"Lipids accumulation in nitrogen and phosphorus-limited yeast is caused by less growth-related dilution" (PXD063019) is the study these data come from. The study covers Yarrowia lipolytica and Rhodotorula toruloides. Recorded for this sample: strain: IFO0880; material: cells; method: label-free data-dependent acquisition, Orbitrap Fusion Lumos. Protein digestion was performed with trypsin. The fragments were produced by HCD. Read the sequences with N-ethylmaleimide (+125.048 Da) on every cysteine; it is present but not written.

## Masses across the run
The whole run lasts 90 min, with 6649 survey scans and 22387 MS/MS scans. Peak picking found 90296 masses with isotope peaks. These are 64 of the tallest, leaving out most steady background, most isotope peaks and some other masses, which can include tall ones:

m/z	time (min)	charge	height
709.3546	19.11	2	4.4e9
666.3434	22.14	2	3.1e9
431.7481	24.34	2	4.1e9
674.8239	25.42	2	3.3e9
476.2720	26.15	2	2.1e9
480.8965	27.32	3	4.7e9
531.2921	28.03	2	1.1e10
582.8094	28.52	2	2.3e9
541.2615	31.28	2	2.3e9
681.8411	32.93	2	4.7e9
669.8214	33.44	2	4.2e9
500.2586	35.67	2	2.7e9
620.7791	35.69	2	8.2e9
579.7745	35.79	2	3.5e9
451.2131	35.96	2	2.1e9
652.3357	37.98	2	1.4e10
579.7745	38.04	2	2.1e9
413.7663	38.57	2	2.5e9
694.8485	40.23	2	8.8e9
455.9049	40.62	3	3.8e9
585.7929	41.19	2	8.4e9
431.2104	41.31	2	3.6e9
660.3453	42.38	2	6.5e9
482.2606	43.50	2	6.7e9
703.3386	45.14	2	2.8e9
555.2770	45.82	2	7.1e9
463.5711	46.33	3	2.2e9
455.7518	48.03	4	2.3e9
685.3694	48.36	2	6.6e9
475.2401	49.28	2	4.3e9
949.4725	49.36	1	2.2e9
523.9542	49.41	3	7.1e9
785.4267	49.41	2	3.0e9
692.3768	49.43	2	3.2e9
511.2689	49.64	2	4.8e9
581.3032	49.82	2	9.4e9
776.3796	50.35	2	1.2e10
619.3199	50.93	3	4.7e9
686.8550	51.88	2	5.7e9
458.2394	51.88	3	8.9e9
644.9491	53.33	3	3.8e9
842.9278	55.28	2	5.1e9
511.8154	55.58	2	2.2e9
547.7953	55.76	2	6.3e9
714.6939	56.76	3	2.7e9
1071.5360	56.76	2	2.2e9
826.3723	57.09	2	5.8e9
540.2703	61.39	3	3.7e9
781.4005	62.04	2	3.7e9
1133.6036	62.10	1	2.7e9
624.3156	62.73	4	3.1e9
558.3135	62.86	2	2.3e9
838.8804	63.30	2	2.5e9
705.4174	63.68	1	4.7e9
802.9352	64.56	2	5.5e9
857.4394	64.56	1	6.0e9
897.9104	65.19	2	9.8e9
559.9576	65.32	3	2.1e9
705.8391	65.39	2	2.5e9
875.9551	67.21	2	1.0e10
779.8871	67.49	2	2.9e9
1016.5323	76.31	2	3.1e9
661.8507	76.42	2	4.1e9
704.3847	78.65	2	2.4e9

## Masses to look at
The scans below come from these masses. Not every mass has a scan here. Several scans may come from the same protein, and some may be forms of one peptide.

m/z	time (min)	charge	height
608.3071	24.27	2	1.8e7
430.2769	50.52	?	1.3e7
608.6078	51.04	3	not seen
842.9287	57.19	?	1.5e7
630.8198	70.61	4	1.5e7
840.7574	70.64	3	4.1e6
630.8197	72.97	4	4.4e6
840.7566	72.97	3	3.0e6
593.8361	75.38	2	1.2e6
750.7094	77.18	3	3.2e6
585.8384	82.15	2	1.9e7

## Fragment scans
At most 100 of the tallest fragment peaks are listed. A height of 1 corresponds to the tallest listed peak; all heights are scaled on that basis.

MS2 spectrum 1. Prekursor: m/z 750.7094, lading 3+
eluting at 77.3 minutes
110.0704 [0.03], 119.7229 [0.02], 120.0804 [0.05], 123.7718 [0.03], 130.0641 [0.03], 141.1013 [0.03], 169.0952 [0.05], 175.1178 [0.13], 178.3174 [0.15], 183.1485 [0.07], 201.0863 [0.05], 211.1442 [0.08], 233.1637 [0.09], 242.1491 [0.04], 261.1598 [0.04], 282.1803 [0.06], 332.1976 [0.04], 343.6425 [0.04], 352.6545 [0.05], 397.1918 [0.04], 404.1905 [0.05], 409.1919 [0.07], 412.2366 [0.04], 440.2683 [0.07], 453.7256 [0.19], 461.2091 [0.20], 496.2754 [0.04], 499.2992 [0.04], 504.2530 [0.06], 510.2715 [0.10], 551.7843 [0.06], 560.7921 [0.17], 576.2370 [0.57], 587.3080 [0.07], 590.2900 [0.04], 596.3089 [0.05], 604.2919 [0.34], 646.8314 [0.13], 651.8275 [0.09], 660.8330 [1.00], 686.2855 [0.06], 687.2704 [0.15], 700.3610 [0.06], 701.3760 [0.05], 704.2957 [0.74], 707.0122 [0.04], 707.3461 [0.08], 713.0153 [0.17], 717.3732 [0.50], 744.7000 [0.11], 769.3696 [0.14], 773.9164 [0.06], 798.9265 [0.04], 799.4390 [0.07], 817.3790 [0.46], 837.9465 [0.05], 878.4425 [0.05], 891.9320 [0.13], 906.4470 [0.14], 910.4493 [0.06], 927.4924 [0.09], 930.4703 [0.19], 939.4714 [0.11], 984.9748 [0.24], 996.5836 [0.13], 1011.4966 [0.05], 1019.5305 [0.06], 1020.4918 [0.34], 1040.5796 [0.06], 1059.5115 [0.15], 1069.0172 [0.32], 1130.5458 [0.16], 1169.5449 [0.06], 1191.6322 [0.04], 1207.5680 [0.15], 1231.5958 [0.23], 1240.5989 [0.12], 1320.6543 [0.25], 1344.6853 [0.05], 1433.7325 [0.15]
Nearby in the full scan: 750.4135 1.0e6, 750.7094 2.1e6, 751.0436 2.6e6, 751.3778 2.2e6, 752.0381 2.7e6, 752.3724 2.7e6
What it could be:
- IPAWTAEHLTAELLQN[+0.9840]GGGDR, probability 99%
Source protein: Endonuclease (FGENESH: predicted gene_4.108, A0A0K3CH10)
Fragment matches: 175.1178 y1 +R, 404.1905 y4 +GGD, 461.2091 y5 +G, 576.2370 y6 +N[+0.9840], 704.2957 y7 +Q, 352.6545 y7 2+, 817.3790 y8 +L, 409.1919 y8 2+, 930.4703 y9 +L, 1059.5115 y10 +E, 1130.5458 y11 +A, 1231.5958 y12 +T, 1344.6853 y13 +L, 891.9320 y17 2+, 984.9748 y18 2+ +W, 1020.4918 y19 2+ +A, 1069.0172 y20 2+ +P, 713.0153 y20 3+, 211.1442 b2 +IP, 282.1803 b3 +A, 906.4470 b8, 453.7256 b8 2+, 1019.5305 b9 +L, 510.2715 b9 2+, 560.7921 b10 2+ +T, 1191.6322 b11 +A, 596.3089 b11 2+, 1320.6543 b12 +E, 660.8330 b12 2+, 1433.7325 b13 +L, 717.3732 b13 2+, 773.9164 b14 2+ +L, 837.9465 b15 2+ +Q, 686.2855 y7-H2O, 687.2704 y7-NH3, 343.6425 y7-H2O 2+, 1011.4966 y19-H2O 2+, 551.7843 b10-H2O 2+, 587.3080 b11-H2O 2+, 651.8275 b12-H2O 2+, 183.1485 a2, 744.7000 parent-H2O 3+, 141.1013 internal-PA-CO, 169.0952 internal-PA, 201.0863 internal-AE, 242.1491 internal-LQ, 110.0704 imm H

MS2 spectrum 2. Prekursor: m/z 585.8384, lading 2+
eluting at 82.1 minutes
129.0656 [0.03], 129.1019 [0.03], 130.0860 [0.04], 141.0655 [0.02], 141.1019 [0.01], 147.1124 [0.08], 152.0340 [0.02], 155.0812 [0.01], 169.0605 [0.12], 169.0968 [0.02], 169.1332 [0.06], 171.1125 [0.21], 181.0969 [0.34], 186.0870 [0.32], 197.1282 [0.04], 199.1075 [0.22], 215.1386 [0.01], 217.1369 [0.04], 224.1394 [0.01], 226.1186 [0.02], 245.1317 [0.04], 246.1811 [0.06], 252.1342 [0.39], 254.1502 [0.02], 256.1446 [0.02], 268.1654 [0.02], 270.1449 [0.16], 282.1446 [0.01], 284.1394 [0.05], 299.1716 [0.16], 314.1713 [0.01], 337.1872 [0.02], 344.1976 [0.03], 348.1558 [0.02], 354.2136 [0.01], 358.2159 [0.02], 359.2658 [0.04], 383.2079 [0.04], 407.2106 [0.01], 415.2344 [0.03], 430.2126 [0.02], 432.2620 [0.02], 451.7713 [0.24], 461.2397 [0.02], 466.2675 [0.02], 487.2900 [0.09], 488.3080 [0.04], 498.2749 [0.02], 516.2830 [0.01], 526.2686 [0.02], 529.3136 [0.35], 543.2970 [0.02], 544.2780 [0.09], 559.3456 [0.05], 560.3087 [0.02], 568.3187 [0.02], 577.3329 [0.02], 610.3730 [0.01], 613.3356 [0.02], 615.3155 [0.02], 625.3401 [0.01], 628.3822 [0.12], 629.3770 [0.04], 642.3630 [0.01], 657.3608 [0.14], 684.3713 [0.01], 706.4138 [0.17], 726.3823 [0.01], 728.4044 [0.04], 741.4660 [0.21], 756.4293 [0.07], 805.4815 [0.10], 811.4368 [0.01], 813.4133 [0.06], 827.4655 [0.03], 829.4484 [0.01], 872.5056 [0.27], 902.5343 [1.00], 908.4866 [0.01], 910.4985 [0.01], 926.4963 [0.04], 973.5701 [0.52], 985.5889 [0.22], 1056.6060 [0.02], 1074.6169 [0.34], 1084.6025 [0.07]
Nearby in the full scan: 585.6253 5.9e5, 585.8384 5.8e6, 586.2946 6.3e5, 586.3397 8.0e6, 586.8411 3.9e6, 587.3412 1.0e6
What it could be:
- GQLMLVPWVK, probability 99%
Source protein: BY PROTMAP: gi|472587423|gb|EMS24922.1| protein bcp1 [Rhodosporidium toruloides NP11] gi|647401355|emb|CDR47529.1| RHTO0S14e04918g1_1 [Rhodosporidium toruloides] (FGENESH: predicted gene_2.700, A0A0K3CAV2)
Fragment matches: 147.1124 y1 +K, 246.1811 y2 +V, 432.2620 y3 +W, 529.3136 y4 +P, 628.3822 y5 +V, 741.4660 y6 +L, 872.5056 y7 +M, 985.5889 y8 +L, 186.0870 b2 +GQ, 299.1716 b3 +L, 430.2126 b4 +M, 543.2970 b5 +L, 642.3630 b6 +V, 129.1019 y1-H2O, 130.0860 y1-NH3, 415.2344 y3-NH3, 169.0605 b2-NH3, 282.1446 b3-NH3, 526.2686 b5-NH3, 625.3401 b6-NH3, 344.1976 internal-MLV, 358.2159 internal-LML, 383.2079 internal-VPW

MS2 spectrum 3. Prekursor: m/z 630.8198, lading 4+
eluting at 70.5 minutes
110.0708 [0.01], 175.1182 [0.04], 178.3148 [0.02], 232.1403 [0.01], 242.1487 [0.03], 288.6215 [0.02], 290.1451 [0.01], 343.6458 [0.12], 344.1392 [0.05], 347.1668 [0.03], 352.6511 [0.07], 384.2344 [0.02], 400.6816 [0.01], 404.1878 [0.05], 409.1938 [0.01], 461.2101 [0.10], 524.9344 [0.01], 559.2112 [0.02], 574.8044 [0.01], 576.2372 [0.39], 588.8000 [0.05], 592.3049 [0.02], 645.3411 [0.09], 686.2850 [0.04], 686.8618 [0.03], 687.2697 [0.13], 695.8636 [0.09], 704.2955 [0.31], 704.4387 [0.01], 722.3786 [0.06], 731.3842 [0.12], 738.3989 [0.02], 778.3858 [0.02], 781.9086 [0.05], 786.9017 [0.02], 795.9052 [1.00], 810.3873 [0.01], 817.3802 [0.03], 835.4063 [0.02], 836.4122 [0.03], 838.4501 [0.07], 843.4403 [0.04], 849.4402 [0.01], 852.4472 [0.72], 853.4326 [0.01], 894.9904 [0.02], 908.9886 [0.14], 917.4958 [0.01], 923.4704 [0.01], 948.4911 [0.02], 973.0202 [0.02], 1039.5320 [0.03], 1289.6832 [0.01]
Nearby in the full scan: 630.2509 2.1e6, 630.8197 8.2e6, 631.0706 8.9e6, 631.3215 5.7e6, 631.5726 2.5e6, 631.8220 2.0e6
Relative to scan 1, the neutral mass is about 270.14 Da heavier. Recurring here: scan 1's y1, y4, y5, y6, y7, y7 2+, y8 and y8 2+. Shifted by that mass, divided by the ion's charge: scan 1's b8 2+ to 588.8000 (b10 2+ here), b9 to 1289.6832 (b11 here), b9 2+ to 645.3411 (b11 2+ here), b10 2+ to 695.8636 (b12 2+ here), b11 2+ to 731.3842 (b13 2+ here).
What it could be:
- NRIPAWTAEHLTAELLQN[+0.9840]GGGDR, probability 99%
Source protein: Endonuclease (FGENESH: predicted gene_4.108, A0A0K3CH10)
Fragment matches: 175.1182 y1 +R, 290.1451 y2 +D, 347.1668 y3 +G, 404.1878 y4 +G, 461.2101 y5 +G, 576.2372 y6 +N[+0.9840], 288.6215 y6 2+, 704.2955 y7 +Q, 352.6511 y7 2+, 817.3802 y8 +L, 409.1938 y8 2+, 384.2344 b3 +NRI, 738.3989 b6 +PAW, 1039.5320 b9 +TAE, 588.8000 b10 2+ +H, 1289.6832 b11 +L, 645.3411 b11 2+, 695.8636 b12 2+ +T, 731.3842 b13 2+ +A, 795.9052 b14 2+ +E, 852.4472 b15 2+ +L, 908.9886 b16 2+ +L, 973.0202 b17 2+ +Q, 559.2112 y6-NH3, 686.2850 y7-H2O, 687.2697 y7-NH3, 343.6458 y7-H2O 2+, 344.1392 y7-NH3 2+, 400.6816 y8-NH3 2+, 232.1403 b4-H2O 2+, 686.8618 b12-H2O 2+, 722.3786 b13-H2O 2+, 786.9017 b14-H2O 2+, 843.4403 b15-H2O 2+, 242.1487 internal-LQ, 110.0708 imm H

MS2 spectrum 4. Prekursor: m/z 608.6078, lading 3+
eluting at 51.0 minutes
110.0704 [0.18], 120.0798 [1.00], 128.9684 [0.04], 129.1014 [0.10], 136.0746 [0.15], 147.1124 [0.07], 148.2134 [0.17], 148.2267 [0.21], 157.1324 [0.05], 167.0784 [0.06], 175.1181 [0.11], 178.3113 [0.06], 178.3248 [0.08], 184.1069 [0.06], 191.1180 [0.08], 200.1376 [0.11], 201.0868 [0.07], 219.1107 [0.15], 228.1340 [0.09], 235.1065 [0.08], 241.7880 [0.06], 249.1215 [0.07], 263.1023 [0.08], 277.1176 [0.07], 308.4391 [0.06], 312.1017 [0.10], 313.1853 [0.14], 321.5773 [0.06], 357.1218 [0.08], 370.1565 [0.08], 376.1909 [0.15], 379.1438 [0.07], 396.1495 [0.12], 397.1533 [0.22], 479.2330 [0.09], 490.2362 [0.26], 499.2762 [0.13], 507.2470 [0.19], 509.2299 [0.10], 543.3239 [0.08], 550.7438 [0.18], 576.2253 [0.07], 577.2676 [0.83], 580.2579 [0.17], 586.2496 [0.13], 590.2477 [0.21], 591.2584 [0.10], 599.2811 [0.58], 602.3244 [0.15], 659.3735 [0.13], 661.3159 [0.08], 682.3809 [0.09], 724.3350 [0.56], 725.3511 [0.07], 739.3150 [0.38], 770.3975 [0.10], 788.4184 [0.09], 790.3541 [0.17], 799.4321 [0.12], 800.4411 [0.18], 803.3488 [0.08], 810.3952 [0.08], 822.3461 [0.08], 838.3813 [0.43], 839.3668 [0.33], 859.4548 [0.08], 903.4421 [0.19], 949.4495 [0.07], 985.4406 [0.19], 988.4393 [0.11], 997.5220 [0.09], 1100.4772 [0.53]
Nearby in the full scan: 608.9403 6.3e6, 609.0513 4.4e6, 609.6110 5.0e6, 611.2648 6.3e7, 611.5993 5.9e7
What it could be:
- FAEHTH[+15.9949]VFDFSNNSR, probability 50%
- FAEH[+15.9949]THVFDFSNNSR, probability 25%
- none of these, probability 25%
Source protein: BY PROTMAP: gi|472587423|gb|EMS24922.1| protein bcp1 [Rhodosporidium toruloides NP11] gi|647401355|emb|CDR47529.1| RHTO0S14e04918g1_1 [Rhodosporidium toruloides] (FGENESH: predicted gene_2.700, A0A0K3CAV2), if the peptide is right
Fragment matches, assuming the first: 175.1181 y1 +R, 376.1909 y3 +NS, 490.2362 y4 +N, 577.2676 y5 +S, 724.3350 y6 +F, 839.3668 y7 +D, 803.3488 y13 2+, 219.1107 b2 +FA, 739.3150 b6, 370.1565 b6 2+, 838.3813 b7 +V, 985.4406 b8 +F, 1100.4772 b9 +D, 550.7438 b9 2+, 822.3461 y7-NH3, 191.1180 a2, 201.0868 internal-AE, 235.1065 internal-FS, 263.1023 internal-FD, 110.0704 imm H, 120.0798 imm F

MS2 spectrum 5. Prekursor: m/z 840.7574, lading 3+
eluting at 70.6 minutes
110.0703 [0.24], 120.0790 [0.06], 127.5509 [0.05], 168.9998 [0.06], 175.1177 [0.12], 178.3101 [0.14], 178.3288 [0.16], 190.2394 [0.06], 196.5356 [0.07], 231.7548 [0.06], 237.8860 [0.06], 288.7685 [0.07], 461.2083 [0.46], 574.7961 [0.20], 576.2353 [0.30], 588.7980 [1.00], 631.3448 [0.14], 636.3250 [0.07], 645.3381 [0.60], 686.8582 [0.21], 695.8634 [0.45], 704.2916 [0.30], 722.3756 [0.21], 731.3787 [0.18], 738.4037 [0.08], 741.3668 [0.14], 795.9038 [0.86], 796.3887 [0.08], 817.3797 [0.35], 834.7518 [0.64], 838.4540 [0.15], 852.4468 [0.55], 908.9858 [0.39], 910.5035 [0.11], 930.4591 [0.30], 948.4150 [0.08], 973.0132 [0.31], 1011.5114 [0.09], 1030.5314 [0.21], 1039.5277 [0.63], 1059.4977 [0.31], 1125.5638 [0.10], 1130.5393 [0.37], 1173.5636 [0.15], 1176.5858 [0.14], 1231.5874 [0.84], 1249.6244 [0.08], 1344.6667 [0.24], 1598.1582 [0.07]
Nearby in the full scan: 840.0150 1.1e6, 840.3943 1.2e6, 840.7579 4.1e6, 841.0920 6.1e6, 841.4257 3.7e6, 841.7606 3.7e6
The same neutral mass as scan 3, at another charge and at about the same time. Recurring here: that scan's b15 2+, b16 2+, b17 2+, y1, y5, y6, y7 and y8.
What it could be:
- NRIPAWTAEHLTAELLQN[+0.9840]GGGDR, probability 99%
Source protein: Endonuclease (FGENESH: predicted gene_4.108, A0A0K3CH10)
Fragment matches: 175.1177 y1 +R, 461.2083 y5, 576.2353 y6 +N[+0.9840], 704.2916 y7 +Q, 817.3797 y8 +L, 930.4591 y9 +L, 1059.4977 y10 +E, 1130.5393 y11 +A, 1231.5874 y12 +T, 1344.6667 y13 +L, 741.3668 y14 2+ +H, 1125.5638 y21 2+, 738.4037 b6, 1039.5277 b9 +TAE, 1176.5858 b10 +H, 588.7980 b10 2+, 645.3381 b11 2+ +L, 695.8634 b12 2+ +T, 731.3787 b13 2+ +A, 795.9038 b14 2+ +E, 852.4468 b15 2+ +L, 908.9858 b16 2+ +L, 973.0132 b17 2+ +Q, 1030.5314 b18 2+ +N[+0.9840], 1173.5636 b22 2+, 636.3250 b11-H2O 2+, 686.8582 b12-H2O 2+, 722.3756 b13-H2O 2+, 834.7518 parent-H2O 3+, 110.0703 imm H

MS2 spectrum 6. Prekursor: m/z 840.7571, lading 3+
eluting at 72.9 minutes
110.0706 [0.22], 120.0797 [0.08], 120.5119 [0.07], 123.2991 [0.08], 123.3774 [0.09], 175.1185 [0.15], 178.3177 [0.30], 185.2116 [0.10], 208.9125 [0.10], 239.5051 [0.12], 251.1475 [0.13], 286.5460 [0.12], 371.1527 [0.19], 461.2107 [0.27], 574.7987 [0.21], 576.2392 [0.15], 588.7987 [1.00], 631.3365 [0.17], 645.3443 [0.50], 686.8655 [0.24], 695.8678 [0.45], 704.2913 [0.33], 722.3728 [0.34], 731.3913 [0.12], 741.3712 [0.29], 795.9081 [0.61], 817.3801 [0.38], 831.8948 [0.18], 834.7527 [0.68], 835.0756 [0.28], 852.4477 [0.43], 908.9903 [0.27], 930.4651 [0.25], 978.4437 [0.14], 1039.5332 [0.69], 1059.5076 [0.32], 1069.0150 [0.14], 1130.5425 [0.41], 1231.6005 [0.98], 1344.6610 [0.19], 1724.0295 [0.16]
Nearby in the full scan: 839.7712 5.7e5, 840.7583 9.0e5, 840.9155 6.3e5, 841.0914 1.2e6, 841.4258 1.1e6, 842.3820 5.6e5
Same neutral mass as scan 3, in a different charge state, but 2 min later. Recurring here: scan 3's b14 2+, b15 2+, b16 2+, y1, y5, y6, y7 and y8.
What it could be:
- NRIPAWTAEHLTAELLQN[+0.9840]GGGDR, probability 98%
Source protein: Endonuclease (FGENESH: predicted gene_4.108, A0A0K3CH10)
Fragment matches: 175.1185 y1 +R, 461.2107 y5, 576.2392 y6 +N[+0.9840], 704.2913 y7 +Q, 817.3801 y8 +L, 930.4651 y9 +L, 1059.5076 y10 +E, 1130.5425 y11 +A, 1231.6005 y12 +T, 1344.6610 y13 +L, 741.3712 y14 2+ +H, 1069.0150 y20 2+, 1039.5332 b9, 588.7987 b10 2+ +H, 645.3443 b11 2+ +L, 695.8678 b12 2+ +T, 731.3913 b13 2+ +A, 795.9081 b14 2+ +E, 852.4477 b15 2+ +L, 908.9903 b16 2+ +L, 686.8655 b12-H2O 2+, 722.3728 b13-H2O 2+, 834.7527 parent-H2O 3+, 835.0756 parent-NH3 3+, 110.0706 imm H

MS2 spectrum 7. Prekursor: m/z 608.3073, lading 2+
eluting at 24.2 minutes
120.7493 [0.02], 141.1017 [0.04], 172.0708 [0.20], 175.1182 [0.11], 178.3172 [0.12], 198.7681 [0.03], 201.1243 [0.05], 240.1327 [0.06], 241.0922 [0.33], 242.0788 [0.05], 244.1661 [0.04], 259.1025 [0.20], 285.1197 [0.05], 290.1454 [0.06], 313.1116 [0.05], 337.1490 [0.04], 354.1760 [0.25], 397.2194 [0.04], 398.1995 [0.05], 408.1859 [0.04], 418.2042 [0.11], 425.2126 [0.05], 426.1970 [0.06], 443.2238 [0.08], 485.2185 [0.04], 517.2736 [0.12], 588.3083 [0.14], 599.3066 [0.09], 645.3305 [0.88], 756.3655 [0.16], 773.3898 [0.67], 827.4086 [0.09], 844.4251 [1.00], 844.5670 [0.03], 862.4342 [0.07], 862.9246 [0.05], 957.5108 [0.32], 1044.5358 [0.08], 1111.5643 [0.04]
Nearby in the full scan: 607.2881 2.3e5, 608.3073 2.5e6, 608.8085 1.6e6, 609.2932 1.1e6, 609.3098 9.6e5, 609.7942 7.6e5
What it could be:
- NGSLAQGAVQDR, probability 99%
Source protein: Endonuclease (FGENESH: predicted gene_4.108, A0A0K3CH10)
Fragment matches: 175.1182 y1 +R, 290.1454 y2 +D, 418.2042 y3 +Q, 517.2736 y4 +V, 588.3083 y5 +A, 645.3305 y6 +G, 773.3898 y7 +Q, 844.4251 y8 +A, 957.5108 y9 +L, 1044.5358 y10 +S, 172.0708 b2 +NG, 259.1025 b3 +S, 443.2238 b5 +LA, 756.3655 y7-NH3, 827.4086 y8-NH3, 241.0922 b3-H2O, 242.0788 b3-NH3, 354.1760 b4-H2O, 425.2126 b5-H2O, 426.1970 b5-NH3, 599.3066 parent-H2O 2+, 201.1243 internal-SL

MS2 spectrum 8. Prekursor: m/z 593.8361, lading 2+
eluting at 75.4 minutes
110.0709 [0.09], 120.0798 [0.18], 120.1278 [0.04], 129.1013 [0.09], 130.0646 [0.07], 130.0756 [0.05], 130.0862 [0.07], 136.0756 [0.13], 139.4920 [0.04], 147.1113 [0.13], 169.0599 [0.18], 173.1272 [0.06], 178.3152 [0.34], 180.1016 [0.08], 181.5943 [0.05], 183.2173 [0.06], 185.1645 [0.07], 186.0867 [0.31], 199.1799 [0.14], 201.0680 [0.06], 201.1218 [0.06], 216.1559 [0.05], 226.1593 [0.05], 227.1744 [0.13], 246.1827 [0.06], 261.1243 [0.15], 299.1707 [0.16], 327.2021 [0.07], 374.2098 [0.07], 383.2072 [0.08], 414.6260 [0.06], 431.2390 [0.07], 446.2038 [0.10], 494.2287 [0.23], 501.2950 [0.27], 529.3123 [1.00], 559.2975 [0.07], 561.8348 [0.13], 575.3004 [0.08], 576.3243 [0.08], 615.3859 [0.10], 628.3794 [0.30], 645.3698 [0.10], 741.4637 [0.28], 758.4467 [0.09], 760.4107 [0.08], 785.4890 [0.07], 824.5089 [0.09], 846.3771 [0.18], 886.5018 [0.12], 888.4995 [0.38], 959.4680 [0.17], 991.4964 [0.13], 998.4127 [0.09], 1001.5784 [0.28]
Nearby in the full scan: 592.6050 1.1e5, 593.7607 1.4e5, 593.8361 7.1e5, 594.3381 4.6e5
Relative to scan 2, the neutral mass is about 16.00 Da heavier. Shared peaks include that scan's b2, b3, y1, y2, y4, y5 and y6. Moved by the same mass: scan 2's b4 to 446.2038, y7 to 888.4995, y8 to 1001.5784.
What it could be:
- GQLM[+15.9949]LVPWVK, probability 99%
Source protein: BY PROTMAP: gi|472587423|gb|EMS24922.1| protein bcp1 [Rhodosporidium toruloides NP11] gi|647401355|emb|CDR47529.1| RHTO0S14e04918g1_1 [Rhodosporidium toruloides] (FGENESH: predicted gene_2.700, A0A0K3CAV2)
Fragment matches: 147.1113 y1 +K, 246.1827 y2 +V, 529.3123 y4 +PW, 628.3794 y5 +V, 741.4637 y6 +L, 888.4995 y7 +M[+15.9949], 1001.5784 y8 +L, 501.2950 y8 2+, 186.0867 b2 +GQ, 299.1707 b3 +L, 446.2038 b4 +M[+15.9949], 129.1013 y1-H2O, 130.0862 y1-NH3, 169.0599 b2-NH3, 561.8348 parent-CH4SO 2+, 261.1243 internal-LM[+15.9949], 374.2098 internal-LM[+15.9949]L, 383.2072 internal-VPW

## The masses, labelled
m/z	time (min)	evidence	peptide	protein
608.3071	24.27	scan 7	NGSLAQGAVQDR	Endonuclease (A0A0K3CH10)
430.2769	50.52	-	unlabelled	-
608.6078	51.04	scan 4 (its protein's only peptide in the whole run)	FAEHTH[+15.9949]VFDFSNNSR (only a guess)	BY PROTMAP: gi|472587423|gb|EMS24922.1| protein bcp1 [Rhodosporidium toruloides NP11] gi|647401355|emb|CDR47529.1| RHTO0S14e04918g1_1 [Rhodosporidium toruloides] (A0A0K3CAV2), if the peptide is right (rests on one peptide)
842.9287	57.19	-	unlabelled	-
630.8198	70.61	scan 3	NRIPAWTAEHLTAELLQN[+0.9840]GGGDR	Endonuclease (A0A0K3CH10)
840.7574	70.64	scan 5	NRIPAWTAEHLTAELLQN[+0.9840]GGGDR	Endonuclease (A0A0K3CH10)
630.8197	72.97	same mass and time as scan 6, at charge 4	NRIPAWTAEHLTAELLQN[+0.9840]GGGDR	Endonuclease (A0A0K3CH10)
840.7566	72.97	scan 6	NRIPAWTAEHLTAELLQN[+0.9840]GGGDR	Endonuclease (A0A0K3CH10)
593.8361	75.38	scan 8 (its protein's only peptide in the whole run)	GQLM[+15.9949]LVPWVK	BY PROTMAP: gi|472587423|gb|EMS24922.1| protein bcp1 [Rhodosporidium toruloides NP11] gi|647401355|emb|CDR47529.1| RHTO0S14e04918g1_1 [Rhodosporidium toruloides] (A0A0K3CAV2) (rests on one peptide)
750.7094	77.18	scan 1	IPAWTAEHLTAELLQN[+0.9840]GGGDR	Endonuclease (A0A0K3CH10)
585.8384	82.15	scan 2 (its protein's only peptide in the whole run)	GQLMLVPWVK	BY PROTMAP: gi|472587423|gb|EMS24922.1| protein bcp1 [Rhodosporidium toruloides NP11] gi|647401355|emb|CDR47529.1| RHTO0S14e04918g1_1 [Rhodosporidium toruloides] (A0A0K3CAV2) (rests on one peptide)

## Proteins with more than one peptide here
- Scans 1, 3, 5, 6 and 7: 3 peptides of Endonuclease (FGENESH: predicted gene_4.108, A0A0K3CH10). These scans cover residues 64-75 and 102-124 of its 360 residues.